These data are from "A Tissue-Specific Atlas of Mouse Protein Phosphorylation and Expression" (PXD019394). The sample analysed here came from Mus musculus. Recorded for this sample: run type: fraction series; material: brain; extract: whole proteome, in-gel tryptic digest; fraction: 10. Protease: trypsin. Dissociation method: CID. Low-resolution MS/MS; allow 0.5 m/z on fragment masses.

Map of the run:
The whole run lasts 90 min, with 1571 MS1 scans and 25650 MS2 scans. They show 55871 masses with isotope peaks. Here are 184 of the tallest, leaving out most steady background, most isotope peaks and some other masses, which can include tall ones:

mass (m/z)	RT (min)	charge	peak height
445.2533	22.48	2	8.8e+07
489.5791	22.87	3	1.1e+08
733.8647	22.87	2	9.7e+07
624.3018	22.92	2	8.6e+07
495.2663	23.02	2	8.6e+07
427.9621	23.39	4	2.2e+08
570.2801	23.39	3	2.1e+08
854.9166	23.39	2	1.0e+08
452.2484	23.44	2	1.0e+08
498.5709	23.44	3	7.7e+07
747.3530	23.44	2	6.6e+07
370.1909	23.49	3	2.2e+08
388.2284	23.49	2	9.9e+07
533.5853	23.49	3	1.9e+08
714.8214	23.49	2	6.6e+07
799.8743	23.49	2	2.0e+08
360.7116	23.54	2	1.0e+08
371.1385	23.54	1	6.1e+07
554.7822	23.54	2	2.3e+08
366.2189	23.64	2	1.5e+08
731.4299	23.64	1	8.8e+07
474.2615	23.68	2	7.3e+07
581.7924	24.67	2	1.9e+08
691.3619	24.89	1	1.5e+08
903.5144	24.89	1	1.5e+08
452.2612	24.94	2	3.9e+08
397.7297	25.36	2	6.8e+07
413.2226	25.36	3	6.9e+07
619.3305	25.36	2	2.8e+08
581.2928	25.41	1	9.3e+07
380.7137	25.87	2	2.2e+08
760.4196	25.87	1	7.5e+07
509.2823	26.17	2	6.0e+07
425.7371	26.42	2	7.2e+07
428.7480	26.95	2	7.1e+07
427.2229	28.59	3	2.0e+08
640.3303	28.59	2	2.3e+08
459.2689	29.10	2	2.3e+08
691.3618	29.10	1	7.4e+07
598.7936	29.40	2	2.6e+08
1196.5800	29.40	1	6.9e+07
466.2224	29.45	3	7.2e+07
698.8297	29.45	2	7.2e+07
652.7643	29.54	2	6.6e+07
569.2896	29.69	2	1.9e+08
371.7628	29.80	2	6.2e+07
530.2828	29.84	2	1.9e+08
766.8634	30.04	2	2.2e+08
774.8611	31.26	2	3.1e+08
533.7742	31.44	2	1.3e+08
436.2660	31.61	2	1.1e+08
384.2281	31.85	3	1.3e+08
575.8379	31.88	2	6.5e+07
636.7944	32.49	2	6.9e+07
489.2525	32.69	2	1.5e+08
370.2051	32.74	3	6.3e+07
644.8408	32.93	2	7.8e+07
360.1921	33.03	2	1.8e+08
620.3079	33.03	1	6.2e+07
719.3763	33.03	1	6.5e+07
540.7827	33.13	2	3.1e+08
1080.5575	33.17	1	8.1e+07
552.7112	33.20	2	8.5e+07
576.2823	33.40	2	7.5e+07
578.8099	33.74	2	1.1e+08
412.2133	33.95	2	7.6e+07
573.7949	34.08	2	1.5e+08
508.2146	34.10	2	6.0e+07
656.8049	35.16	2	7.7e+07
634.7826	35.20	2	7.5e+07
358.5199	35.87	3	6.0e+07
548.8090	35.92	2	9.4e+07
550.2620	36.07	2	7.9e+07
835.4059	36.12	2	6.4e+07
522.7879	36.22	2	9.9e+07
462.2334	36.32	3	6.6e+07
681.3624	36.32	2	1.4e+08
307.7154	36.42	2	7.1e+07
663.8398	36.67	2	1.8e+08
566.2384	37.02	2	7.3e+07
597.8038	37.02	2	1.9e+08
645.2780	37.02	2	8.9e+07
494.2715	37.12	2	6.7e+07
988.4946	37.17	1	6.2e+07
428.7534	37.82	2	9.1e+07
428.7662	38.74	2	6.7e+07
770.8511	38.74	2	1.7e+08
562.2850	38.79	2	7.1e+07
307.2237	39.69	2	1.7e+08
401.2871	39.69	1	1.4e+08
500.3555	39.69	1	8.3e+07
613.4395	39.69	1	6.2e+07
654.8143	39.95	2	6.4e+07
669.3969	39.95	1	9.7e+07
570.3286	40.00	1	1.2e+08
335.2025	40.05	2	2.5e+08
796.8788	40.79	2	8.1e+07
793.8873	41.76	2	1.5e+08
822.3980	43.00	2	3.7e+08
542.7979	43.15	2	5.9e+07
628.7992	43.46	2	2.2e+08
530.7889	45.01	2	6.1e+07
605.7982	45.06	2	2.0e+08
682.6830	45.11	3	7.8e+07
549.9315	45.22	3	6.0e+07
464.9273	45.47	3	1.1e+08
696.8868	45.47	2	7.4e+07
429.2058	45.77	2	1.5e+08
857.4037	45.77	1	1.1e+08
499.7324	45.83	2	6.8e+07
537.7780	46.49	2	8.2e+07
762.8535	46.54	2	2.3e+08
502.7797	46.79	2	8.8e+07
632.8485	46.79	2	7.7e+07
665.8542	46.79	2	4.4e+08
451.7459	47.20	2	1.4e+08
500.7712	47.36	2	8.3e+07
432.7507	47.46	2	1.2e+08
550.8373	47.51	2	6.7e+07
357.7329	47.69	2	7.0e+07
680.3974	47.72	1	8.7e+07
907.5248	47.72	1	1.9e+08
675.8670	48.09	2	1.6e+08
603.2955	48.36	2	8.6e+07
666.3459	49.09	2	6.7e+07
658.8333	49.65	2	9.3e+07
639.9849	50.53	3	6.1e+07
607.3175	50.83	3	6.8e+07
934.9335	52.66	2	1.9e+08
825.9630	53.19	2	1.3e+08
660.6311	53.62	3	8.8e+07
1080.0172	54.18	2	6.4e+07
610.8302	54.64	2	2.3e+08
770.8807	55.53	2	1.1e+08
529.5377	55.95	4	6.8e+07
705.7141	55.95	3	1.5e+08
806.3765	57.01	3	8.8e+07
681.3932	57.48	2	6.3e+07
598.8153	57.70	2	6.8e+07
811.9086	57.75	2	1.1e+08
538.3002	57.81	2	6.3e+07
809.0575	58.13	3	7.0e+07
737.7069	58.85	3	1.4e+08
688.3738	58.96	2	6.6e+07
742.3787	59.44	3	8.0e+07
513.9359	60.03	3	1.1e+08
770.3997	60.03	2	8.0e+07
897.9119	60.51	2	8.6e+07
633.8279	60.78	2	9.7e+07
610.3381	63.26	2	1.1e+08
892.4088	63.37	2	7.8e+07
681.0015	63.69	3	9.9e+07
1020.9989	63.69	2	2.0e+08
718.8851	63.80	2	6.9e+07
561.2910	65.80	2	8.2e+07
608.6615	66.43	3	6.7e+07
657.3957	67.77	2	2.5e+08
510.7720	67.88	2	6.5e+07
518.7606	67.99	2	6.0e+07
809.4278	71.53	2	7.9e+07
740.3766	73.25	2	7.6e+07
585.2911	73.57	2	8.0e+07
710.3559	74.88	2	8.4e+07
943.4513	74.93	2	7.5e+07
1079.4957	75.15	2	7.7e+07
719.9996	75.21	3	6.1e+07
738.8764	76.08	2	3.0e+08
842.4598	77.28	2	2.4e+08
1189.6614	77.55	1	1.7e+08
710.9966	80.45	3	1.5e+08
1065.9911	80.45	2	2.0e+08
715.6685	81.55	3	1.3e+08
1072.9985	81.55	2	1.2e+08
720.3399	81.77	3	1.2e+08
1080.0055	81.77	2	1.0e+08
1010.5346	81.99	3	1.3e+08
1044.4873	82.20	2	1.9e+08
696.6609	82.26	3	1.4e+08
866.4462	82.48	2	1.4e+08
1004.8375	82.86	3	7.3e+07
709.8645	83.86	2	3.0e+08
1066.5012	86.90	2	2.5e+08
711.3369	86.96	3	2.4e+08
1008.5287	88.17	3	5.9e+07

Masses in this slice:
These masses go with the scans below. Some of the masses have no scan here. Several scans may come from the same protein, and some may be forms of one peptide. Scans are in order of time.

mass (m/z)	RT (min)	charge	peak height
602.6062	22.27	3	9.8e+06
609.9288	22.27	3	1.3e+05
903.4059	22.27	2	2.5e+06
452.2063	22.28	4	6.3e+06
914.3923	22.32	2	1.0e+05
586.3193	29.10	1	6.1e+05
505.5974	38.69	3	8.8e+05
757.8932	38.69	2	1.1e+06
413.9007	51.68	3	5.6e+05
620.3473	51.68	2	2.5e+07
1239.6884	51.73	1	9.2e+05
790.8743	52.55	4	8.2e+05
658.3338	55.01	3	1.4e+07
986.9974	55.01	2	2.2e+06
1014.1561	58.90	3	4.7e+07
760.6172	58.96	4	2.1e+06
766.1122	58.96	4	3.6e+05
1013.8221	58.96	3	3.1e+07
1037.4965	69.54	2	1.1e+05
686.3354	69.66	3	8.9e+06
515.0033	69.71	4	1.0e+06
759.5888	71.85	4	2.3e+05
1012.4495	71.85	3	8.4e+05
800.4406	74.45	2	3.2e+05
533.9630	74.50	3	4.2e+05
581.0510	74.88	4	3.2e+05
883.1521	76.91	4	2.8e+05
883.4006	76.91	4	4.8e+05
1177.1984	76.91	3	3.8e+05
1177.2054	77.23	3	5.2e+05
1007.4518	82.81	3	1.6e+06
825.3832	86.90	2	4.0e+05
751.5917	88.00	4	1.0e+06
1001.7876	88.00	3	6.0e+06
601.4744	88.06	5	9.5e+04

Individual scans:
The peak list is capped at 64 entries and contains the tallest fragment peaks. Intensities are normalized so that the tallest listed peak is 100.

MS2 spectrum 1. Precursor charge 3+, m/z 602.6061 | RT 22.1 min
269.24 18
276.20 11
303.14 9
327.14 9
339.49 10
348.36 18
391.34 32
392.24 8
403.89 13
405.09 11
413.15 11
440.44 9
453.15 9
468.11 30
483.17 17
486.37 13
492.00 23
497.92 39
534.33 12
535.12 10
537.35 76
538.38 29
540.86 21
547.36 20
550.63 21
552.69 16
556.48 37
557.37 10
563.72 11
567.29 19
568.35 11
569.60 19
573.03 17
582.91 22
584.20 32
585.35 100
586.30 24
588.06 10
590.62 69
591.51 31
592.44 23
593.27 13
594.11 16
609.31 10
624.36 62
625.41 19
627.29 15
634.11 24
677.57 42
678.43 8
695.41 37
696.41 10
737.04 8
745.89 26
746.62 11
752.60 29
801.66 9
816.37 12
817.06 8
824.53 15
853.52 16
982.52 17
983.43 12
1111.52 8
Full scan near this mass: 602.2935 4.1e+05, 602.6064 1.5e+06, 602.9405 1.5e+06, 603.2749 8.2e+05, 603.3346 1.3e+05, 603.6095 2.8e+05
Suggested sequence: VSEHSSPEEEASPHQR
Confidence in the match: high, 99%
Could also be: none found
From: Protein phosphatase 1 regulatory subunit 1B (Ppp1r1b, Q60829)
Assigned peaks: y2+ at 303.14, y3+ at 440.44, y4+ at 537.35, y4++ at 269.24, y5+ at 624.36, y6+ at 695.41, y6++ at 348.36, y7+ at 824.53, y10++ at 590.62, y11++ at 634.11, y12++ at 677.57, y13++ at 745.89, y13+++ at 497.92, y14+++ at 540.86, b4+ at 453.15, b6+ at 627.29, b8+ at 853.52, b9+ at 982.52, b9++ at 492.00, b10+ at 1111.52, b10++ at 556.48, b14++ at 752.60, b15++ at 816.37, y13-H2O++ at 737.04, b6-H2O+ at 609.31, b11-H2O++ at 582.91, y4+ M+1 at 538.38, y5+ M+1 at 625.41, y6+ M+1 at 696.41, b9+ M+1 at 983.43

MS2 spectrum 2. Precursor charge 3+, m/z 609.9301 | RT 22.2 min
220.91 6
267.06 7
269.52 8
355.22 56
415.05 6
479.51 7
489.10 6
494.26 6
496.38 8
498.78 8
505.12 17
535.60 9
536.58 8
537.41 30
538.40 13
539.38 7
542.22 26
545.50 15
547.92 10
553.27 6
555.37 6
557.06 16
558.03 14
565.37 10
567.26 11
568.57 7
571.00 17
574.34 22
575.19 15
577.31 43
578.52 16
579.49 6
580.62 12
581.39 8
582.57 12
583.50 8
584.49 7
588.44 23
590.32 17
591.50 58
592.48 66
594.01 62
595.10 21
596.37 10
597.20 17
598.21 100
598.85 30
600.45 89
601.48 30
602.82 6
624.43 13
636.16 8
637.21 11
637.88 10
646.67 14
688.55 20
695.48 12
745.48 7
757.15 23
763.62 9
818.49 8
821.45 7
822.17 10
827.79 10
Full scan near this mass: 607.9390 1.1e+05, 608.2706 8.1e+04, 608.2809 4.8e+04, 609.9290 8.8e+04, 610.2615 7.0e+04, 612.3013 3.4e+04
Compared with scan 1, the neutral mass is about 21.97 Da heavier. The peaks in common include scan 1's y4+, y5+ and y6+. Moved by the same mass, divided by the ion's charge: that scan's b10++ to 567.26, b14++ to 763.62, y12++ to 688.55, y13++ to 757.15, y13+++ to 505.12.
Suggested sequence: VSEHSSPEEEASPHQR and a sodium ion in place of a proton (+21.982 Da), position not fixed by the fragments
Confidence in the match: fairly high, 90%
Could also be: none found
From: Protein phosphatase 1 regulatory subunit 1B (Ppp1r1b, Q60829)
Assigned peaks: y4+ at 537.41, y5+ at 624.43, y6+ at 695.48, y12++ at 688.55, y13++ at 757.15, y13+++ at 505.12, y14++ at 821.45, y15+++ at 577.31, b10++ at 567.26, b11++ at 602.82, b14++ at 763.62, b11-H2O++ at 594.01, b15-H2O++ at 818.49, y4+ M+1 at 538.40

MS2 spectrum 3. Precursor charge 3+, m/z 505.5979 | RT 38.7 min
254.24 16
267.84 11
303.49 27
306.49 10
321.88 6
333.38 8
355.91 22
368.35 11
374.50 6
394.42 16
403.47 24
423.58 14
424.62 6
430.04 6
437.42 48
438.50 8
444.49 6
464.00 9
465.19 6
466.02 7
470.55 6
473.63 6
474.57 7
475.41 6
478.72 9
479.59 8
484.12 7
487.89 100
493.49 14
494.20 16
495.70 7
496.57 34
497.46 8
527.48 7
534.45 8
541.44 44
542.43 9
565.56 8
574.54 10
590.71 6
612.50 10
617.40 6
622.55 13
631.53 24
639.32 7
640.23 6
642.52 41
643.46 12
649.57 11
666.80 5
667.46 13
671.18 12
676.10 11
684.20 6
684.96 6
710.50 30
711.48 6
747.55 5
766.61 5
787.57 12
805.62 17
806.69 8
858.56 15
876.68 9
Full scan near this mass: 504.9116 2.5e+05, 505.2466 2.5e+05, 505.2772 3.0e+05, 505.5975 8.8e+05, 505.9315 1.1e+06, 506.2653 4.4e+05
Suggested sequence: RPNPC[+71.0371]AYTPPSLK
Confidence in the match: fairly high, 90%
Could also be: none found
From: Protein phosphatase 1 regulatory subunit 1B (Ppp1r1b, Q60829)
Assigned peaks: y4+ at 444.49, y5+ at 541.44, y6+ at 642.52, y6++ at 321.88, y7+ at 805.62, y7++ at 403.47, y8+ at 876.68, y10++ at 574.54, y11++ at 631.53, b2+ at 254.24, b3+ at 368.35, b6+ at 710.50, b6++ at 355.91, b7++ at 437.42, b8++ at 487.89, b12++ at 684.96, y7-H2O+ at 787.57, y8-H2O+ at 858.56, b12-H2O++ at 676.10, y5+ M+1 at 542.43, y6+ M+1 at 643.46, b6+ M+1 at 711.48, y7+ M+1 at 806.69

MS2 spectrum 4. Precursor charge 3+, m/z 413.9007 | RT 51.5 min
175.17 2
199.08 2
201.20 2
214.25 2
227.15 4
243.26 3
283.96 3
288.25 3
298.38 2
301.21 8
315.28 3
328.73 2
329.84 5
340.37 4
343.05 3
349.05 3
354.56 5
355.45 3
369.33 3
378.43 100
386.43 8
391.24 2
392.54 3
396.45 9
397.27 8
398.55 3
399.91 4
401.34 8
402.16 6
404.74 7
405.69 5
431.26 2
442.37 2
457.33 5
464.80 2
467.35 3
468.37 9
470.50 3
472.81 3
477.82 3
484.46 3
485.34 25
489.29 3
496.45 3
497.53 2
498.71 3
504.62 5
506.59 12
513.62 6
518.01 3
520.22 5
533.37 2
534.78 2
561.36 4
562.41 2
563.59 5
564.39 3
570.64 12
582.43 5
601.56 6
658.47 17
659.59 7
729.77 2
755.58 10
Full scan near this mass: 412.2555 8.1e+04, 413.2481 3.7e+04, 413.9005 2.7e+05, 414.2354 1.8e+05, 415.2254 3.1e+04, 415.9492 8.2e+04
Suggested sequence: LSNVAPPC[+57.0215]ILR
Confidence in the match: high, 99%
Could also be: none found
From: Microtubule-associated protein RP/EB family member 3 (Mapre3, Q6PER3)
Assigned peaks: y1+ at 175.17, y2+ at 288.25, y3+ at 401.34, y4+ at 561.36, y5+ at 658.47, y6+ at 755.58, y6++ at 378.43, b2+ at 201.20, b3+ at 315.28, b5+ at 485.34, b6+ at 582.43, y4+ M+1 at 562.41, y5+ M+1 at 659.59

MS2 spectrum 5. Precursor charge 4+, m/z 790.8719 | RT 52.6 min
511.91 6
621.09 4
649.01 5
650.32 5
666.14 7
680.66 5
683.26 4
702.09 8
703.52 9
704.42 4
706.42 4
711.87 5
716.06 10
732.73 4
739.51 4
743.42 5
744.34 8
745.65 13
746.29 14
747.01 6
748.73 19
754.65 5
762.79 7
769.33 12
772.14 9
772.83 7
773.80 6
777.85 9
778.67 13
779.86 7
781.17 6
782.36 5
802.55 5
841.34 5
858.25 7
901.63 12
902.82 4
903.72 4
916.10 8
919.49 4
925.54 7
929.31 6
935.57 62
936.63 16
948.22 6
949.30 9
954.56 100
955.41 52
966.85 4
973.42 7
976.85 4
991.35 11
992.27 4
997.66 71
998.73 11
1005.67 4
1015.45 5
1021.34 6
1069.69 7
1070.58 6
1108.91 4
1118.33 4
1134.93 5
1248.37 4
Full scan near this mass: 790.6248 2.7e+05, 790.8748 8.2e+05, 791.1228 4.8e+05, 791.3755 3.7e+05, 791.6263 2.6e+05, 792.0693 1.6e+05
Suggested sequence: GLEGPWERPPPLDEPQRDGNSEDQVEGR isolated at M+1
Confidence in the match: very low, 35%
Could also be: GLEGPWERPPPLDEPQRDGN[+0.9840]SEDQVEGR (very low, 25%); GLEGPWERPPPLDEPQ[+0.9840]RDGNSEDQVEGR (very low, 10%); GLEGPWERPPPLDEPQR[+0.9840]DGNSEDQVEGR (very low, 10%)
From: Protein phosphatase 1 regulatory subunit 1B (Ppp1r1b, Q60829)
Assigned peaks for the first candidate: y6+ at 703.52, y8+ at 919.49, y16++ at 916.10, y19++ at 1069.69, y20++ at 1118.33, y24+++ at 935.57, y25+++ at 954.56, b7+ at 769.33, b8+ at 925.54, y26-H2O+++ at 991.35, b14-H2O++ at 778.67, y13++ or y20+++ at 745.65, y6+ M+1 at 704.42

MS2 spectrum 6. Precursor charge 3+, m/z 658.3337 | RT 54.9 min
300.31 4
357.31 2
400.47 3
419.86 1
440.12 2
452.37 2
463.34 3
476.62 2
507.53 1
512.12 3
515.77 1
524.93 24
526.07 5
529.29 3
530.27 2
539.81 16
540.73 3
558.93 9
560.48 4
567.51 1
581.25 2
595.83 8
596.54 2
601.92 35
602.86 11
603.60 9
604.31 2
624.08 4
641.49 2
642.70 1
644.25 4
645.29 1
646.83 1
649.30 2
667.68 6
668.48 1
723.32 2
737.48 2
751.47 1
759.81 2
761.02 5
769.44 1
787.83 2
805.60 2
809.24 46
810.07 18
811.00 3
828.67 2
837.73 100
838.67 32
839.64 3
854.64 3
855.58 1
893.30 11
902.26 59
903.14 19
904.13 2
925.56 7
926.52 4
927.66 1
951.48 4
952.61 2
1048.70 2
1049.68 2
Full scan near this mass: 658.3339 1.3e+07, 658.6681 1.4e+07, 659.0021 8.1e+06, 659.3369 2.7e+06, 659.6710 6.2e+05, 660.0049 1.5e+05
Suggested sequence: GLEGPWERPPPLDEPQR
Confidence in the match: high, 99%
Could also be: none found
From: Protein phosphatase 1 regulatory subunit 1B (Ppp1r1b, Q60829)
Assigned peaks: y3+ at 400.47, y4+ at 529.29, y5+ at 644.25, y7+ at 854.64, y8+ at 951.48, y9+ at 1048.70, y9++ at 524.93, y11++ at 667.68, y13++ at 809.24, y13+++ at 539.81, y14++ at 837.73, y14+++ at 558.93, y15++ at 902.26, y15+++ at 601.92, b3+ at 300.31, b8+ at 925.56, b8++ at 463.34, b10++ at 560.48, y15-H2O+++ at 595.83, y15-H2O++ or y15-NH3++ at 893.30, y5+ M+1 at 645.29, y7+ M+1 at 855.58, b8+ M+1 at 926.52, y8+ M+1 at 952.61, y9+ M+1 at 1049.68

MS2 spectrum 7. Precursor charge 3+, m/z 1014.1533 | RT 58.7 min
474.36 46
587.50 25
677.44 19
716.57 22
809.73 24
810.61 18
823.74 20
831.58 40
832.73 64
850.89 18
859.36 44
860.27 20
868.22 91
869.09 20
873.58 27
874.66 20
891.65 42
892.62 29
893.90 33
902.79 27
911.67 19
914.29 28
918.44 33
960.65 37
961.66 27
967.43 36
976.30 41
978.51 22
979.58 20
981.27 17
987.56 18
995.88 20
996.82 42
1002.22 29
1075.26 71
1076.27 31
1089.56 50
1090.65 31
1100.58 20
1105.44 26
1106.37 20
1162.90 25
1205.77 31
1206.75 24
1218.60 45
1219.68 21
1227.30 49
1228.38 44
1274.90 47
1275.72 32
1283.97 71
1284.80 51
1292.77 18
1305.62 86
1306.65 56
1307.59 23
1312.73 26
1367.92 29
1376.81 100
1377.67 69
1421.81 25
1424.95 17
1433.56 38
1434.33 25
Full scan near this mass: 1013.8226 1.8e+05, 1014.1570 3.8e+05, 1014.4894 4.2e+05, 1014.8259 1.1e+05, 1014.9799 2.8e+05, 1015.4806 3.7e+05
Suggested sequence: AVQHLQTISNLSEN[+0.9840]QASEEEDELGELR
Confidence in the match: low, 45%
Could also be: AVQHLQTISNLSENQ[+0.9840]ASEEEDELGELR (very low, 25%); AVQHLQTISN[+0.9840]LSENQASEEEDELGELR (very low, 10%)
From: Protein phosphatase 1 regulatory subunit 1B (Ppp1r1b, Q60829), if the peptide is right
Assigned peaks for the first candidate: y4+ at 474.36, y5+ at 587.50, y6+ at 716.57, y7+ at 831.58, y8+ at 960.65, y9+ at 1089.56, y10+ at 1218.60, y11+ at 1305.62, y12+ at 1376.81, y16++ at 918.44, b6+ at 677.44, b8+ at 891.65, b9+ at 978.51, b11+ at 1205.77, b12+ at 1292.77, b13+ at 1421.81, b20++ at 1105.44, b24++ at 1312.73, b8-H2O+ at 873.58, b26-H2O++ at 1424.95, b8+ M+1 at 892.62, y9+ M+1 at 1090.65, b11+ M+1 at 1206.75, y10+ M+1 at 1219.68, y11+ M+1 at 1306.65, y12+ M+1 at 1377.67

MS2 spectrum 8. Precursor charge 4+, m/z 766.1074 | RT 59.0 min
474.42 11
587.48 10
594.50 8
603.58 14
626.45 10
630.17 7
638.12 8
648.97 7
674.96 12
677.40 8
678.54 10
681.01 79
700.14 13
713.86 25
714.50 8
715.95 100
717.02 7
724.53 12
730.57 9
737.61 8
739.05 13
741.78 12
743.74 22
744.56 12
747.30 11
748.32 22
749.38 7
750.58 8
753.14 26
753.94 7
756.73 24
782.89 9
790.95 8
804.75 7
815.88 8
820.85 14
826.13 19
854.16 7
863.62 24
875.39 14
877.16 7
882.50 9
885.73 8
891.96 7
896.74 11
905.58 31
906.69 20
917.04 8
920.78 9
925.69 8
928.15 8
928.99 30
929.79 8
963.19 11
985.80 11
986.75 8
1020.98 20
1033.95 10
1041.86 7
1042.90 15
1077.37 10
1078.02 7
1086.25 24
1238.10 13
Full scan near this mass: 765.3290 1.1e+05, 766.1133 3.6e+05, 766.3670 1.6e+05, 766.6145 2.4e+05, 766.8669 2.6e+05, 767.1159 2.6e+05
Suggested sequence: AVQHLQTISNLSENQASEEEDELGELR with a sodium ion in place of a proton (+21.982 Da); the site is not settled
Confidence in the match: low, 40%
Could also be: none found
From: Protein phosphatase 1 regulatory subunit 1B (Ppp1r1b, Q60829), if the peptide is right
Assigned peaks: y4+ at 474.42, y5+ at 587.48, y14++ at 820.85, y15++ at 885.73, y16++ at 928.99, y17++ at 985.80, y19++ at 1086.25, b6+ at 677.40, b11++ at 603.58, b22++ at 1238.10

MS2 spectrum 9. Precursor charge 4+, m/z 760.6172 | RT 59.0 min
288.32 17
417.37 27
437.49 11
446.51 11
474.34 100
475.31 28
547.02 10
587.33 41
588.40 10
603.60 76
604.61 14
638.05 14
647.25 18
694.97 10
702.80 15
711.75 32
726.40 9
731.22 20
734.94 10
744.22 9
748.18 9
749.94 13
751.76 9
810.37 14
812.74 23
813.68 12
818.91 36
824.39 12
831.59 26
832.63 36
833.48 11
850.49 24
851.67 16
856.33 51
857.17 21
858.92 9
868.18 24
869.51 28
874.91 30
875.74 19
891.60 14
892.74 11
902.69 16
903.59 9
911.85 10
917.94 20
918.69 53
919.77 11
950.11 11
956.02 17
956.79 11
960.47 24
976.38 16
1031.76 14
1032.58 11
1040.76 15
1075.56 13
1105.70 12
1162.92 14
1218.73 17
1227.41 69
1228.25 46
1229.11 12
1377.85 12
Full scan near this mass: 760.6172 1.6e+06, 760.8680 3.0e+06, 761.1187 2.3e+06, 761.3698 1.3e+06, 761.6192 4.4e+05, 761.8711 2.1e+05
Suggested sequence: AVQHLQTISNLSENQASEEEDELGELR
Confidence in the match: high, 99%
Could also be: none found
From: Protein phosphatase 1 regulatory subunit 1B (Ppp1r1b, Q60829)
Assigned peaks: y2+ at 288.32, y3+ at 417.37, y4+ at 474.34, y5+ at 587.33, y7+ at 831.59, y8+ at 960.47, y10+ at 1218.73, y16++ at 917.94, b8+ at 891.60, b8++ at 446.51, b10++ at 547.02, b11++ at 603.60, b12++ at 647.25, b13++ at 711.75, b15++ at 832.63, b16++ at 868.18, b17++ at 911.85, b18++ at 976.38, b19++ at 1040.76, b21++ at 1162.92, b22++ at 1227.41, b17-H2O++ at 902.69, y18++ or b19-H2O++ at 1031.76, y4+ M+1 at 475.31, y5+ M+1 at 588.40

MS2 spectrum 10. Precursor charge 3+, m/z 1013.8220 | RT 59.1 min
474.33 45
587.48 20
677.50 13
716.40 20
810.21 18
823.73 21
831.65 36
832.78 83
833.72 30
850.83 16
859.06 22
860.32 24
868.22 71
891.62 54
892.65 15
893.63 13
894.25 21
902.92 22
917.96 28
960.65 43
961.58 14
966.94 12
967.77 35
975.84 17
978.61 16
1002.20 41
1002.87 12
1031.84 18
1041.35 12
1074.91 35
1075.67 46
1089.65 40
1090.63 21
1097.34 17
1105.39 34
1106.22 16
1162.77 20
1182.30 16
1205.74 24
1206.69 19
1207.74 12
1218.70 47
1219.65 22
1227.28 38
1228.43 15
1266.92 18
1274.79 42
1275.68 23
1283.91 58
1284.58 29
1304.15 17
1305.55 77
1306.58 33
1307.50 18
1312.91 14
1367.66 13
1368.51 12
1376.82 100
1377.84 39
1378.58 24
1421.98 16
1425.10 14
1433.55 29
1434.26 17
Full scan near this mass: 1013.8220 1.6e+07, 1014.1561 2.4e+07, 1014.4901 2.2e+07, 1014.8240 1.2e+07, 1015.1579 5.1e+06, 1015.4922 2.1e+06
The same neutral mass as scan 9, at another charge and at about the same time. The peaks in common include that scan's b21++, b22++, y4+, y5+, y7+, y8+, y10+ and y16++.
Suggested sequence: AVQHLQTISNLSENQASEEEDELGELR
Confidence in the match: high, 99%
Could also be: none found
From: Protein phosphatase 1 regulatory subunit 1B (Ppp1r1b, Q60829)
Assigned peaks: y4+ at 474.33, y5+ at 587.48, y6+ at 716.40, y7+ at 831.65, y8+ at 960.65, y9+ at 1089.65, y10+ at 1218.70, y11+ at 1305.55, y14++ at 810.21, y16++ at 917.96, y19++ at 1074.91, y21++ at 1182.30, b6+ at 677.50, b8+ at 891.62, b9+ at 978.61, b11+ at 1205.74, b13+ at 1421.98, b15++ at 832.78, b16++ at 868.22, b20++ at 1105.39, b21++ at 1162.77, b22++ at 1227.28, b23++ at 1283.91, b26++ at 1433.55, b15-H2O++ at 823.73, b16-H2O++ at 859.06, y18++ or b19-H2O++ at 1031.84, b12-H2O+ or b23-H2O++ at 1274.79, y12+ or b25++ at 1376.82, b8+ M+1 at 892.65, y8+ M+1 at 961.58, y9+ M+1 at 1090.63, b11+ M+1 at 1206.69, y10+ M+1 at 1219.65, y11+ M+1 at 1306.58

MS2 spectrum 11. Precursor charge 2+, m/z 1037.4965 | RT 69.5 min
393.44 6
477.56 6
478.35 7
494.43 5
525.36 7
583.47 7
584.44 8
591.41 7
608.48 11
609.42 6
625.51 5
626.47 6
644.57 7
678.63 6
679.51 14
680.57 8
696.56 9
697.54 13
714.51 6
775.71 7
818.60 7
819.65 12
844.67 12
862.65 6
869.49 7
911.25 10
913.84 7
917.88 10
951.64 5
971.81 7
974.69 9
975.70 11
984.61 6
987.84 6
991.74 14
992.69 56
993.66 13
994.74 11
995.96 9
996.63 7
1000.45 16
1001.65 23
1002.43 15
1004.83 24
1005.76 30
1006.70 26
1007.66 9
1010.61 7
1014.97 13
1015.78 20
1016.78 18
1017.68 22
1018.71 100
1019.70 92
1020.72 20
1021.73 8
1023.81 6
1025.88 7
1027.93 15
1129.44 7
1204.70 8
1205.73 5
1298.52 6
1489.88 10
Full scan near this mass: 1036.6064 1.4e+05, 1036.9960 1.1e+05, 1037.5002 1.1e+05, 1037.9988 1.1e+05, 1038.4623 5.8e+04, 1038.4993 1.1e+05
Suggested sequence: HDM[+15.9949]LAWVNDSLHLNYTK isolated at M+1
Confidence in the match: low, 40%
Could also be: none found
From: Microtubule-associated protein RP/EB family member 3 (Mapre3, Q6PER3), if the peptide is right
Assigned peaks: y4+ at 525.36, y8+ at 975.70, y10+ at 1204.70, y12+ at 1489.88, y15++ at 911.25, b5+ at 584.44, b7+ at 869.49, b11+ at 1298.52, parent-H2O++ at 1027.93, y10+ M+1 at 1205.73

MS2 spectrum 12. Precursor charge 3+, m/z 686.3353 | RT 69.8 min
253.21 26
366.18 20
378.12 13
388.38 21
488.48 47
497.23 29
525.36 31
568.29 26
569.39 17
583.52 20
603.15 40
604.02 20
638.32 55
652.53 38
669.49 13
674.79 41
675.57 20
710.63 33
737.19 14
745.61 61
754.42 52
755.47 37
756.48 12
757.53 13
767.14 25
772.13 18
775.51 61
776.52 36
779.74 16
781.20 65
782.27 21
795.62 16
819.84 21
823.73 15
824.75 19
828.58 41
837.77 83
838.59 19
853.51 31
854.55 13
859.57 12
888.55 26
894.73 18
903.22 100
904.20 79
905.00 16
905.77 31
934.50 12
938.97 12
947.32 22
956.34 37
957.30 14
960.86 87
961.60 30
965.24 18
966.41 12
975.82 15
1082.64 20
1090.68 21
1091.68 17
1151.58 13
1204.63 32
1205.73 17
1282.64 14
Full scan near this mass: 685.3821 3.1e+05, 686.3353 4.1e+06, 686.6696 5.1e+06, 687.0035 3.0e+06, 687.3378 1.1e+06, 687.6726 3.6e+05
Suggested sequence: HDMLAWVNDSLHLNYTK
Confidence in the match: high, 99%
Could also be: none found
From: Microtubule-associated protein RP/EB family member 3 (Mapre3, Q6PER3)
Assigned peaks: y4+ at 525.36, y5+ at 638.32, y6+ at 775.51, y6++ at 388.38, y7+ at 888.55, y8++ at 488.48, y9+ at 1090.68, y10+ at 1204.63, y10++ at 603.15, y11++ at 652.53, y12++ at 745.61, y13++ at 781.20, y14++ at 837.77, y15++ at 903.22, y16++ at 960.86, b2+ at 253.21, b4+ at 497.23, b5+ at 568.29, b6+ at 754.42, b7+ at 853.51, b9+ at 1082.64, b11+ at 1282.64, b12++ at 710.63, b13++ at 767.14, b15++ at 905.77, b16++ at 956.34, y13-H2O++ at 772.13, b3-H2O+ at 366.18, b10-H2O+ at 1151.58, y6+ M+1 at 776.52, b7+ M+1 at 854.55, y9+ M+1 at 1091.68, y10+ M+1 at 1205.73

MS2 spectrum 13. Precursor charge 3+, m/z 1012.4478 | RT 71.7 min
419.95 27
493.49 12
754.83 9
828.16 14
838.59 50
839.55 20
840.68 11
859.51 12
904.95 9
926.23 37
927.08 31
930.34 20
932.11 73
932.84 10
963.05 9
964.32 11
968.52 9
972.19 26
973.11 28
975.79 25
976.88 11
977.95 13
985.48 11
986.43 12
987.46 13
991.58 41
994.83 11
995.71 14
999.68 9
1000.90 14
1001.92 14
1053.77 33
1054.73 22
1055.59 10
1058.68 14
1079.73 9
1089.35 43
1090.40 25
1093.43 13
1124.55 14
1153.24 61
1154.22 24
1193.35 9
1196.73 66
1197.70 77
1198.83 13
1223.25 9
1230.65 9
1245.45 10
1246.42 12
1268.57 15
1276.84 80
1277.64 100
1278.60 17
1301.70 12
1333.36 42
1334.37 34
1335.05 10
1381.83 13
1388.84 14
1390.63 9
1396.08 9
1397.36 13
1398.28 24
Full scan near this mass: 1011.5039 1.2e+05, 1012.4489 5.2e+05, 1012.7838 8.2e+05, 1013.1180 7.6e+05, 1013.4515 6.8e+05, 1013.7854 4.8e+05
Suggested sequence: IEQLC[+57.0215]SGAAYC[+57.0215]QFM[+15.9949]DM[+15.9949]LFPGC[+57.0215]VHLR
Confidence in the match: high, 99%
Could also be: none found
From: Microtubule-associated protein RP/EB family member 3 (Mapre3, Q6PER3)
Assigned peaks: y7++ at 419.95, y8+ at 985.48, y8++ at 493.49, y10+ at 1245.45, y12++ at 754.83, y13++ at 828.16, y15++ at 972.19, y16++ at 1053.77, y17++ at 1089.35, y18++ at 1124.55, y19++ at 1153.24, y20++ at 1196.73, y21++ at 1276.84, y22++ at 1333.36, y23++ at 1397.36, y23+++ at 932.11, b8+ at 859.51, b9+ at 930.34, b10+ at 1093.43, y8-NH3+ at 968.52, b14++ or y7+ at 838.59

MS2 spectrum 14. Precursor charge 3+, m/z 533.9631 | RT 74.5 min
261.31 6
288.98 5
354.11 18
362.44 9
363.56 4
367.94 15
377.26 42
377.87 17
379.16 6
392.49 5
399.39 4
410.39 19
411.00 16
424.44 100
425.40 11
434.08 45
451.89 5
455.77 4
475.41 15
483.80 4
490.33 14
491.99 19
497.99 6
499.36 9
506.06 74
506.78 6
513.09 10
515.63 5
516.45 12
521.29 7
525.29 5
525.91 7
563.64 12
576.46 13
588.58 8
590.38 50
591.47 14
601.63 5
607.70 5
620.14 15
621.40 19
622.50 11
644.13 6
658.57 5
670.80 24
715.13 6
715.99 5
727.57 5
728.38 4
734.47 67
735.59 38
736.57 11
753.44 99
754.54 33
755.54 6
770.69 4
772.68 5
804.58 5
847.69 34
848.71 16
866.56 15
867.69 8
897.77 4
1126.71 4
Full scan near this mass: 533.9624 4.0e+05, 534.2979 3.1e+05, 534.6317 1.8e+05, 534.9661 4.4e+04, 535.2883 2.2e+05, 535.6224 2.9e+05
Suggested sequence: DAHALLLLYDITNK
Confidence in the match: high, 99%
Could also be: none found
From: Ras-related protein Rab-26 (Rab26, Q504M8)
Assigned peaks: y2+ at 261.31, y4+ at 475.41, y5+ at 590.38, y6+ at 753.44, y7+ at 866.56, y7++ at 434.08, b6+ at 621.40, b7+ at 734.47, b7++ at 367.94, b8+ at 847.69, b8++ at 424.44, b9++ at 506.06, b10++ at 563.64, b11++ at 620.14, b12++ at 670.80, b13++ at 727.57, b4-H2O+ or y6++ at 377.26, y8++ or b5-H2O+ at 490.33, y5+ M+1 at 591.47, b7+ M+1 at 735.59, y6+ M+1 at 754.54, b8+ M+1 at 848.71, y7+ M+1 at 867.69

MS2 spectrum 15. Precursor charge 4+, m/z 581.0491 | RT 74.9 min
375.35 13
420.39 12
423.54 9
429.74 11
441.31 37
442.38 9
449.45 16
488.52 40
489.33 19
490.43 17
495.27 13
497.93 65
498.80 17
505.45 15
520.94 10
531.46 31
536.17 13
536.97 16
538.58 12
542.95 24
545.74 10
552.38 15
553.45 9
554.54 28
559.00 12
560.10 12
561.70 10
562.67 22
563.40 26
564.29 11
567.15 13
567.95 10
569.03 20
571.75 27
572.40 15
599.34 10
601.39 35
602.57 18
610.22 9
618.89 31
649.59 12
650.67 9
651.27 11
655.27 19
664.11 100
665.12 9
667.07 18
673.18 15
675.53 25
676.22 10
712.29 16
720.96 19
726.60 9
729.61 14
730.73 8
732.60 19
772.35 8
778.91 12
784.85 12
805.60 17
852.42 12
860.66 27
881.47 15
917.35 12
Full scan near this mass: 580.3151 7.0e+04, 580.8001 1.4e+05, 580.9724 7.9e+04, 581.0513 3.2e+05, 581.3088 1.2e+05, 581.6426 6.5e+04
Suggested sequence: N[+0.9840]GGHEADAQILELNQQLLDLK isolated at M+1
Confidence in the match: very low, 30%
Could also be: N[+0.9840]GGHEADAQILELNQ[+0.9840]QLLDLK (very low, 20%); N[+0.9840]GGHEADAQILELN[+0.9840]QQLLDLK (very low, 20%); N[+0.9840]GGHEADAQILELNQQ[+0.9840]LLDLK (very low, 15%)
From: Microtubule-associated protein RP/EB family member 3 (Mapre3, Q6PER3)
Assigned peaks for the first candidate: y3+ at 375.35, y4+ at 488.52, y5+ at 601.39, y11++ at 664.11, b6+ at 567.15, b9+ at 881.47, b9++ at 441.31, b10++ at 497.93, b11++ at 554.54, b12++ at 618.89, b13++ at 675.53, b14++ at 732.60, b16++ at 860.66, y5+ M+1 at 602.57

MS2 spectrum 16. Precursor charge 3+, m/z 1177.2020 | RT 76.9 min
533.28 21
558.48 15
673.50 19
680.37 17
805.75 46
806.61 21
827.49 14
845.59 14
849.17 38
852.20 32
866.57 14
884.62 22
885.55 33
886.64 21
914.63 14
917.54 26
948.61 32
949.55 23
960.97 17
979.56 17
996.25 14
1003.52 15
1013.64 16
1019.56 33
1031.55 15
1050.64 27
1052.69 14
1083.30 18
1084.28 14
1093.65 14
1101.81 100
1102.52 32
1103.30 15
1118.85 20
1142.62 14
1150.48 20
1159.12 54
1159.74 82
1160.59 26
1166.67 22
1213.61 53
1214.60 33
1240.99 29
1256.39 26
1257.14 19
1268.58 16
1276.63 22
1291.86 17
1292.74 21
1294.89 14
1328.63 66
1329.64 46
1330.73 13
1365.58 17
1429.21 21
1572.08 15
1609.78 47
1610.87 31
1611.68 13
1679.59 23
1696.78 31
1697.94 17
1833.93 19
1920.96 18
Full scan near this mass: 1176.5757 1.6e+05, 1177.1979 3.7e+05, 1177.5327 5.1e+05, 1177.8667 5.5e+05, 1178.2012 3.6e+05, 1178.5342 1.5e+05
Suggested sequence: SIAEQAHELAYDPNYMSPFAQFAC[+57.0215]DN[+0.9840]GLNVR
Confidence in the match: fairly high, 90%
Could also be: SIAEQAHELAYDPNYMSPFAQFAC[+57.0215]DNGLN[+0.9840]VR (very low, 5%)
From: Protein phosphatase PTC7 homolog (Pptc7, Q6NVE9)
Assigned peaks for the first candidate: y5+ at 558.48, y6+ at 673.50, y8+ at 948.61, y9+ at 1019.56, y10+ at 1166.67, y11+ at 1294.89, y12+ at 1365.58, y14+ at 1609.78, y14++ at 805.75, y15+ at 1696.78, y15++ at 849.17, y16++ at 914.63, y17++ at 996.25, y19++ at 1101.81, y20++ at 1159.12, y21++ at 1240.99, b8+ at 866.57, b9+ at 979.56, b10+ at 1050.64, b11+ at 1213.61, b12+ at 1328.63, b15++ at 852.20, b16+ at 1833.93, b16++ at 917.54, b17+ at 1920.96, b17++ at 960.97, b19++ at 1083.30, b20++ at 1118.85, b22++ at 1256.39, b23++ at 1291.86, b25++ at 1429.21, b28++ at 1572.08, y8+ M+1 at 949.55, b11+ M+1 at 1214.60, b12+ M+1 at 1329.64, y14+ M+1 at 1610.87, y15+ M+1 at 1697.94

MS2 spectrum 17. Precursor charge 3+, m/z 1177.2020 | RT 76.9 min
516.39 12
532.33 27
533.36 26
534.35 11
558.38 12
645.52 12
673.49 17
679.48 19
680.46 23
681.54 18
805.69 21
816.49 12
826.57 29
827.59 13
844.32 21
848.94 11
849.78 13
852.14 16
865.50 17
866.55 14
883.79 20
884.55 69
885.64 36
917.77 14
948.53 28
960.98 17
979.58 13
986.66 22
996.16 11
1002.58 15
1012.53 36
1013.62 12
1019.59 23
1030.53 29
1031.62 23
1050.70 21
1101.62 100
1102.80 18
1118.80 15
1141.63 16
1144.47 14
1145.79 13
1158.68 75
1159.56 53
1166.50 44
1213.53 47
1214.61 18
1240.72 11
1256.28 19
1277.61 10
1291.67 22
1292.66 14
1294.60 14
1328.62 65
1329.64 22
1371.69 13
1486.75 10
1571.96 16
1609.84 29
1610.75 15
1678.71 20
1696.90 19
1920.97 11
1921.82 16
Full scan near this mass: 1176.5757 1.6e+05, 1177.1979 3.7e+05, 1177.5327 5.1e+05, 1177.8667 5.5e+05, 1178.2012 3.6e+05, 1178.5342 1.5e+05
The same precursor as scan 16 and at about the same time. Recurring here: scan 16's y14+, y14++, y15+, y15++, y17++, y19++, y20++ and y21++.
Suggested sequence: SIAEQAHELAYDPNYMSPFAQFAC[+57.0215]DN[+0.9840]GLNVR
Confidence in the match: high, 98%
Could also be: none found
From: Protein phosphatase PTC7 homolog (Pptc7, Q6NVE9)
Assigned peaks: y5+ at 558.38, y6+ at 673.49, y8+ at 948.53, y9+ at 1019.59, y10+ at 1166.50, y11+ at 1294.60, y14+ at 1609.84, y14++ at 805.69, y15+ at 1696.90, y15++ at 848.94, y17++ at 996.16, y19++ at 1101.62, y20++ at 1158.68, y21++ at 1240.72, b9+ at 979.58, b10+ at 1050.70, b11+ at 1213.53, b12+ at 1328.62, b15++ at 852.14, b16++ at 917.77, b17+ at 1920.97, b17++ at 960.98, b20++ at 1118.80, b22++ at 1256.28, b23++ at 1291.67, b24++ at 1371.69, b26++ at 1486.75, b28++ at 1571.96, y9-NH3+ at 1002.58, y11-NH3+ at 1277.61, b11+ M+1 at 1214.61, b12+ M+1 at 1329.64, y14+ M+1 at 1610.75

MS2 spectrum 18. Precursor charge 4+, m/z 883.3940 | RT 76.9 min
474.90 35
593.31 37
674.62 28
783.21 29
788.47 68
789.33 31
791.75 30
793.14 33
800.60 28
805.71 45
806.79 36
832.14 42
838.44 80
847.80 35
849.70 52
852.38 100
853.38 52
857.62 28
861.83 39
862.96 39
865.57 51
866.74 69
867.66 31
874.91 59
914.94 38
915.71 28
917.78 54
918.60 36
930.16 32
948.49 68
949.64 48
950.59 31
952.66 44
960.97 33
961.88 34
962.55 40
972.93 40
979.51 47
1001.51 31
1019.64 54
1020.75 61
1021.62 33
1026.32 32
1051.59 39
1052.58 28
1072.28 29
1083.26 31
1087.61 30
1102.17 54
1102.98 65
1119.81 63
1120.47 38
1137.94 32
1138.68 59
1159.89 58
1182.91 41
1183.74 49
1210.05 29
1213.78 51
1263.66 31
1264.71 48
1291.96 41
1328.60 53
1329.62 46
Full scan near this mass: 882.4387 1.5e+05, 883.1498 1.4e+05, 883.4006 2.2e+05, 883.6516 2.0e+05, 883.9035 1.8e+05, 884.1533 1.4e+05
Suggested sequence: SIAEQAHELAYDPNYMSPFAQ[+0.9840]FAC[+57.0215]DN[+0.9840]GLNVR
Confidence in the match: very low, 35%
Could also be: SIAEQAHELAYDPN[+0.9840]YMSPFAQFAC[+57.0215]DN[+0.9840]GLNVR (very low, 20%); SIAEQ[+0.9840]AHELAYDPNYMSPFAQFAC[+57.0215]DN[+0.9840]GLNVR (very low, 10%); SIAEQAHELAYDPNYMSPFAQ[+0.9840]FAC[+57.0215]DNGLN[+0.9840]VR (very low, 5%)
From: Protein phosphatase PTC7 homolog (Pptc7, Q6NVE9), if the peptide is right
Assigned peaks for the first candidate: y7+ at 788.47, y8+ at 948.49, y9+ at 1019.64, y15++ at 849.70, y16++ at 914.94, y19++ at 1102.17, y20++ at 1159.89, y28+++ at 1087.61, b9+ at 979.51, b11+ at 1213.78, b12+ at 1328.60, b16++ at 917.78, b17++ at 960.97, b19++ at 1083.26, y7+ M+1 at 789.33, y8+ M+1 at 949.64, b12+ M+1 at 1329.62

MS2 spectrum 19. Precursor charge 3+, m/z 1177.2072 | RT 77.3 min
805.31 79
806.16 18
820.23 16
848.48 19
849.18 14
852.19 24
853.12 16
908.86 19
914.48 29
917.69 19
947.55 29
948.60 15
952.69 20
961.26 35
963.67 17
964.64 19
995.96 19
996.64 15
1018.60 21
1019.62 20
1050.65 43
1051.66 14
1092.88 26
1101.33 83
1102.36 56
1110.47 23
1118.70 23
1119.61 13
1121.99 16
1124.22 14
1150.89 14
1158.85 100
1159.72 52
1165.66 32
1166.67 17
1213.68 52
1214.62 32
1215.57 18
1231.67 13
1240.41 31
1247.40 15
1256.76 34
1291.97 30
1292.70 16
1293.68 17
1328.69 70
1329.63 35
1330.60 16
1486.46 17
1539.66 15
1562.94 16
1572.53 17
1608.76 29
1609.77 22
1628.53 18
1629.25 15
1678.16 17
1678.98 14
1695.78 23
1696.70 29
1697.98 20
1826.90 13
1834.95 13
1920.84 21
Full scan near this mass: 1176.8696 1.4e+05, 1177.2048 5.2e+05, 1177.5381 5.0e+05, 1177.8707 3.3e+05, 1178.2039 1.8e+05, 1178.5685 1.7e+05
Suggested sequence: SIAEQAHELAYDPNYMSPFAQFAC[+57.0215]DNGLNVR isolated at M+1
Confidence in the match: very low, 30%
Could also be: SIAEQAHELAYDPNYMSPFAQ[+0.9840]FAC[+57.0215]DNGLNVR (very low, 15%); SIAEQAHELAYDPN[+0.9840]YMSPFAQFAC[+57.0215]DNGLNVR (very low, 15%); SIAEQAHELAYDPNYMSPFAQFAC[+57.0215]DN[+0.9840]GLNVR (very low, 15%)
From: Protein phosphatase PTC7 homolog (Pptc7, Q6NVE9), if the peptide is right
Assigned peaks for the first candidate: y8+ at 947.55, y9+ at 1018.60, y10+ at 1165.66, y11+ at 1293.68, y14+ at 1608.76, y14++ at 805.31, y15+ at 1695.78, y16+ at 1826.90, y19++ at 1101.33, y20++ at 1158.85, y21++ at 1240.41, y28++ at 1629.25, b10+ at 1050.65, b11+ at 1213.68, b12+ at 1328.69, b14+ at 1539.66, b15++ at 852.19, b16++ at 917.69, b17+ at 1920.84, b17++ at 961.26, b20++ at 1118.70, b23++ at 1291.97, b26++ at 1486.46, b29++ at 1628.53, b30++ at 1678.16, y15++ or b8-H2O+ at 848.48, y8+ M+1 at 948.60, b10+ M+1 at 1051.66, y10+ M+1 at 1166.67, b11+ M+1 at 1214.62, b12+ M+1 at 1329.63, y14+ M+1 at 1609.77, y15+ M+1 at 1696.70

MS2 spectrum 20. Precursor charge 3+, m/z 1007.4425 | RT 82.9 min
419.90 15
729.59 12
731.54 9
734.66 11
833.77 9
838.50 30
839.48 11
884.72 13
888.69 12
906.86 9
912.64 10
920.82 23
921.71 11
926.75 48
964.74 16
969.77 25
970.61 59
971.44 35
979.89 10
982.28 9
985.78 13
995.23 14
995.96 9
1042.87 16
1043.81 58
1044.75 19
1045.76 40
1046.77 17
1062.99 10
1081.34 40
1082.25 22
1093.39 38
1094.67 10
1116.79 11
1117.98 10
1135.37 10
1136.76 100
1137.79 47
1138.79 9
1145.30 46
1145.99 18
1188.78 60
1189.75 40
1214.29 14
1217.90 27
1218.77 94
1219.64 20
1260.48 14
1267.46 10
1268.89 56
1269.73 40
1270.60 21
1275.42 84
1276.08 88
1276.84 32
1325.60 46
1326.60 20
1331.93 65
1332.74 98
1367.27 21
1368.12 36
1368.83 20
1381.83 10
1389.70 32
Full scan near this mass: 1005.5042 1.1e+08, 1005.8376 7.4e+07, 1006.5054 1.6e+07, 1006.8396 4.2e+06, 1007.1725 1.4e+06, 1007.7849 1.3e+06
Relative to scan 13, the neutral mass is about 15.02 Da lighter. Recurring here: that scan's b10+ and y7++. Moved by the same mass, divided by the ion's charge: that scan's y15++ to 964.74, y17++ to 1081.34, y19++ to 1145.30, y20++ to 1188.78, y21++ to 1268.89.
Suggested sequence: IEQLC[+57.0215]SGAAYC[+57.0215]Q[+0.9840]FM[+15.9949]DMLFPGC[+57.0215]VHLR
Confidence in the match: low, 60%
Could also be: IEQLC[+57.0215]SGAAYC[+57.0215]Q[+0.9840]FMDM[+15.9949]LFPGC[+57.0215]VHLR (very low, 30%)
From: Microtubule-associated protein RP/EB family member 3 (Mapre3, Q6PER3)
Assigned peaks for the first candidate: y7+ at 838.50, y7++ at 419.90, y14++ at 884.72, y15++ at 964.74, y16++ at 1045.76, y17++ at 1081.34, y19++ at 1145.30, y20++ at 1188.78, y21++ at 1268.89, y22++ at 1325.60, y23++ at 1389.70, y23+++ at 926.75, b10+ at 1093.39, b23++ at 1367.27, y7+ M+1 at 839.48

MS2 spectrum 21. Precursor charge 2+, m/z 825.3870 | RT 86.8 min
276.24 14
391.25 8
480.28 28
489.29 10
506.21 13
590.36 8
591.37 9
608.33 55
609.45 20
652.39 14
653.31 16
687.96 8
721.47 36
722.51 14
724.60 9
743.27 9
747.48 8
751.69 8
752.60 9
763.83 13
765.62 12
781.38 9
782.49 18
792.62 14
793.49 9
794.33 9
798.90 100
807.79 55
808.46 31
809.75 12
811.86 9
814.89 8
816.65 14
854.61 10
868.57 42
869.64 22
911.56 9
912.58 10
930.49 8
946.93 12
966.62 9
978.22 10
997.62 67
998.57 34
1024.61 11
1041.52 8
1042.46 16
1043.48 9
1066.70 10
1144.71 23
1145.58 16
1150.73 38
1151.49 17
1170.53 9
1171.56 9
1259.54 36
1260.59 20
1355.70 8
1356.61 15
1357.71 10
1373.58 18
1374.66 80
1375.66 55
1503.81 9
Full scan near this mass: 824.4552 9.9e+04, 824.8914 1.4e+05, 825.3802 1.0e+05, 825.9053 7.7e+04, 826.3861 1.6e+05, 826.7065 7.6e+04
Suggested sequence: FQDN[+0.9840]FEFIQWFK
Confidence in the match: high, 99%
Could also be: none found
From: Microtubule-associated protein RP/EB family member 3 (Mapre3, Q6PER3)
Assigned peaks: y3+ at 480.28, y4+ at 608.33, y5+ at 721.47, y6+ at 868.57, y7+ at 997.62, y8+ at 1144.71, y9+ at 1259.54, y10+ at 1374.66, y10++ at 687.96, y11++ at 751.69, b3+ at 391.25, b4+ at 506.21, b5+ at 653.31, b6+ at 782.49, b8+ at 1042.46, b9+ at 1170.53, b10+ at 1356.61, b11+ at 1503.81, y4-H2O+ at 590.36, y4-NH3+ at 591.37, b4-NH3+ at 489.29, b2+ or y2-H2O+ at 276.24, parent-H2O++ at 816.65, y4+ M+1 at 609.45, y5+ M+1 at 722.51, y6+ M+1 at 869.64, y7+ M+1 at 998.57, b8+ M+1 at 1043.48, y8+ M+1 at 1145.58, y9+ M+1 at 1260.59, b10+ M+1 at 1357.71, y10+ M+1 at 1375.66

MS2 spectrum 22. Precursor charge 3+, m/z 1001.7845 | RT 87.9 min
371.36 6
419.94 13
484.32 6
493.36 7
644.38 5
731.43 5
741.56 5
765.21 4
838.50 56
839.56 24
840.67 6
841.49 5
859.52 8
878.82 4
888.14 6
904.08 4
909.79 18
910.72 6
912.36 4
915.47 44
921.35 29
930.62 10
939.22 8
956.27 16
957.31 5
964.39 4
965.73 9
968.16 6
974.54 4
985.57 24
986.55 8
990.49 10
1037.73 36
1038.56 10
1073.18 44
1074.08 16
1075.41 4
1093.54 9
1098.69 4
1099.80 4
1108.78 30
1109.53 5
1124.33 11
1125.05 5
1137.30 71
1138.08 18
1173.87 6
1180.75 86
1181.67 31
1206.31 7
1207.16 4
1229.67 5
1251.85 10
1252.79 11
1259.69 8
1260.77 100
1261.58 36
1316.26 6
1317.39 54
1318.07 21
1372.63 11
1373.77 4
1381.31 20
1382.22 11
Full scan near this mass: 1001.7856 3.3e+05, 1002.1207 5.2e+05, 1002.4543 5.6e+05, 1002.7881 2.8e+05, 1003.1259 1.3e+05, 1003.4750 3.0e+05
Compared with scan 13, the neutral mass is about 31.99 Da lighter. Shared peaks include that scan's b8+, b9+, b10+, y7++, y8+ and y8++. Shifted by that mass, divided by the ion's charge: that scan's y15++ to 956.27, y16++ to 1037.73, y17++ to 1073.18, y18++ to 1108.78, y19++ to 1137.30.
Suggested sequence: IEQLC[+57.0215]SGAAYC[+57.0215]QFMDMLFPGC[+57.0215]VHLR
Confidence in the match: high, 99%
Could also be: none found
From: Microtubule-associated protein RP/EB family member 3 (Mapre3, Q6PER3)
Assigned peaks: y6+ at 741.56, y7+ at 838.50, y7++ at 419.94, y8+ at 985.57, y8++ at 493.36, y9+ at 1098.69, y10+ at 1229.67, y15++ at 956.27, y16++ at 1037.73, y17++ at 1073.18, y18++ at 1108.78, y19++ at 1137.30, y20++ at 1180.75, y21++ at 1260.77, y22++ at 1317.39, y23++ at 1381.31, y23+++ at 921.35, b4+ at 484.32, b5+ at 644.38, b6+ at 731.43, b8+ at 859.52, b9+ at 930.62, b10+ at 1093.54, b15++ at 888.14, y21-H2O++ at 1251.85, y7+ M+1 at 839.56, y8+ M+1 at 986.55

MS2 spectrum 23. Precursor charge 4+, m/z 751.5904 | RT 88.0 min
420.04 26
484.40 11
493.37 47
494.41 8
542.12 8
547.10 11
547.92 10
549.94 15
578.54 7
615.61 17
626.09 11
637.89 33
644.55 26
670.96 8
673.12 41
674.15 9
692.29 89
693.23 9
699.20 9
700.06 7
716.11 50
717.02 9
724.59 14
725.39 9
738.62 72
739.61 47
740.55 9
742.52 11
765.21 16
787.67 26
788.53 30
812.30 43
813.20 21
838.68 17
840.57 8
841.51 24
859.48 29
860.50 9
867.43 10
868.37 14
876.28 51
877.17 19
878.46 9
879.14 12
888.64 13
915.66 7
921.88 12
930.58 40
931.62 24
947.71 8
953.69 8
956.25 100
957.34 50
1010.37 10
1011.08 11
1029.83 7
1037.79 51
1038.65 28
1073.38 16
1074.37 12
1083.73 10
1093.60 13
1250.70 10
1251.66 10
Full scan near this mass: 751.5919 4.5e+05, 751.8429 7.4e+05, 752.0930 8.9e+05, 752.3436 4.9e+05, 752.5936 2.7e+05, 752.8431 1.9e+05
Same neutral mass as scan 22, at another charge and at about the same time. Recurring here: scan 22's b8+, b9+, b10+, y7+, y7++, y15++, y16++ and y17++.
Suggested sequence: IEQLC[+57.0215]SGAAYC[+57.0215]QFMDMLFPGC[+57.0215]VHLR
Confidence in the match: high, 99%
Could also be: none found
From: Microtubule-associated protein RP/EB family member 3 (Mapre3, Q6PER3)
Assigned peaks: y7+ at 838.68, y7++ at 420.04, y9++ at 549.94, y10++ at 615.61, y11++ at 673.12, y12++ at 738.62, y13++ at 812.30, y14++ at 876.28, y15++ at 956.25, y15+++ at 637.89, y16++ at 1037.79, y16+++ at 692.29, y17++ at 1073.38, y17+++ at 716.11, y20+++ at 787.67, b4+ at 484.40, b5+ at 644.55, b7+ at 788.53, b8+ at 859.48, b9+ at 930.58, b10+ at 1093.60, b13++ at 765.21, b16++ at 953.69, b17++ at 1010.37, b18++ at 1083.73, y6-NH3+ at 724.59, y14-H2O+++ at 578.54, b8-H2O+ at 841.51, b8+ M+1 at 860.50, b9+ M+1 at 931.62

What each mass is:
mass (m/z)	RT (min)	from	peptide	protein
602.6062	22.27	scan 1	VSEHSSPEEEASPHQR	Ppp1r1b
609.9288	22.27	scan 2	VSEHSSPEEEASPHQR with a sodium ion in place of a proton (+21.982 Da); the site is not settled	Ppp1r1b
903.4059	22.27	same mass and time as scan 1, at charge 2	VSEHSSPEEEASPHQR	Ppp1r1b
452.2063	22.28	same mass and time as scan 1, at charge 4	VSEHSSPEEEASPHQR	Ppp1r1b
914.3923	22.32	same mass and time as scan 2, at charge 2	VSEHSSPEEEASPHQR with a sodium ion in place of a proton (+21.982 Da) (unlocalised)	Ppp1r1b
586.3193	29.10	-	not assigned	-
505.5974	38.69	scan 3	RPNPC[+71.0371]AYTPPSLK	Ppp1r1b
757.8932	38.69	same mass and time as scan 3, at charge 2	RPNPC[+71.0371]AYTPPSLK	Ppp1r1b
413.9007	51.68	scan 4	LSNVAPPC[+57.0215]ILR	Mapre3
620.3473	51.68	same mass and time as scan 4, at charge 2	LSNVAPPC[+57.0215]ILR	Mapre3
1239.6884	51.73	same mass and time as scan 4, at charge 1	LSNVAPPC[+57.0215]ILR	Mapre3
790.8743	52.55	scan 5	GLEGPWERPPPLDEPQRDGNSEDQVEGR isolated at M+1 (modification uncertain)	Ppp1r1b
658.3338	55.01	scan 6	GLEGPWERPPPLDEPQR	Ppp1r1b
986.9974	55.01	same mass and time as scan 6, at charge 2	GLEGPWERPPPLDEPQR	Ppp1r1b
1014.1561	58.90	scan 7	AVQHLQTISNLSEN[+0.9840]QASEEEDELGELR (only a guess)	Ppp1r1b, if the peptide is right
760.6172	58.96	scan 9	AVQHLQTISNLSENQASEEEDELGELR	Ppp1r1b
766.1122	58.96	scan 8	AVQHLQTISNLSENQASEEEDELGELR plus a sodium ion in place of a proton (+21.982 Da), site not determined (only a guess)	Ppp1r1b, if the peptide is right
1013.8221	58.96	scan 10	AVQHLQTISNLSENQASEEEDELGELR	Ppp1r1b
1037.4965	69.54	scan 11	HDM[+15.9949]LAWVNDSLHLNYTK isolated at M+1 (only a guess)	Mapre3, if the peptide is right
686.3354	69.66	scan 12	HDMLAWVNDSLHLNYTK	Mapre3
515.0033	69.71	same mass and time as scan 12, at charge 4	HDMLAWVNDSLHLNYTK	Mapre3
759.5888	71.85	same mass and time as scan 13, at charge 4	IEQLC[+57.0215]SGAAYC[+57.0215]QFM[+15.9949]DM[+15.9949]LFPGC[+57.0215]VHLR	Mapre3
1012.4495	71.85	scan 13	IEQLC[+57.0215]SGAAYC[+57.0215]QFM[+15.9949]DM[+15.9949]LFPGC[+57.0215]VHLR	Mapre3
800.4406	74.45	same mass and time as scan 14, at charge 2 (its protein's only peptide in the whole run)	DAHALLLLYDITNK	Rab26 (rests on one peptide)
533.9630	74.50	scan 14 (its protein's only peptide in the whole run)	DAHALLLLYDITNK	Rab26 (rests on one peptide)
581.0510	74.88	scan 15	N[+0.9840]GGHEADAQILELNQQLLDLK isolated at M+1 (modification uncertain)	Mapre3
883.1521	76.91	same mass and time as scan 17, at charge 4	SIAEQAHELAYDPNYMSPFAQFAC[+57.0215]DN[+0.9840]GLNVR	Pptc7
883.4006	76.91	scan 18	SIAEQAHELAYDPNYMSPFAQ[+0.9840]FAC[+57.0215]DN[+0.9840]GLNVR (only a guess)	Pptc7, if the peptide is right
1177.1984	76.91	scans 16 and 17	SIAEQAHELAYDPNYMSPFAQFAC[+57.0215]DN[+0.9840]GLNVR	Pptc7
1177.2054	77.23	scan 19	SIAEQAHELAYDPNYMSPFAQFAC[+57.0215]DNGLNVR isolated at M+1 (only a guess)	Pptc7, if the peptide is right
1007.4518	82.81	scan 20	IEQLC[+57.0215]SGAAYC[+57.0215]Q[+0.9840]FM[+15.9949]DMLFPGC[+57.0215]VHLR (site uncertain)	Mapre3
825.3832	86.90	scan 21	FQDN[+0.9840]FEFIQWFK	Mapre3
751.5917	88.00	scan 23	IEQLC[+57.0215]SGAAYC[+57.0215]QFMDMLFPGC[+57.0215]VHLR	Mapre3
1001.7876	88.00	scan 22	IEQLC[+57.0215]SGAAYC[+57.0215]QFMDMLFPGC[+57.0215]VHLR	Mapre3
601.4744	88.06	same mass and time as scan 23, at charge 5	IEQLC[+57.0215]SGAAYC[+57.0215]QFMDMLFPGC[+57.0215]VHLR	Mapre3

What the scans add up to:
- Scans 1, 2, 3, 5, 6, 9 and 10: 5 peptides of Protein phosphatase 1 regulatory subunit 1B (Ppp1r1b, Q60829). These scans cover residues 41-56, 68-107 and 151-178 of its 194 residues. Scans 7 and 8 may belong here too.
- Scans 4, 12, 13, 15, 20, 21, 22 and 23: 5 peptides of Microtubule-associated protein RP/EB family member 3 (Mapre3, Q6PER3). These scans cover residues 18-59, 101-112, 175-185 and 193-213 of its 281 residues. Scan 11 may belong here too.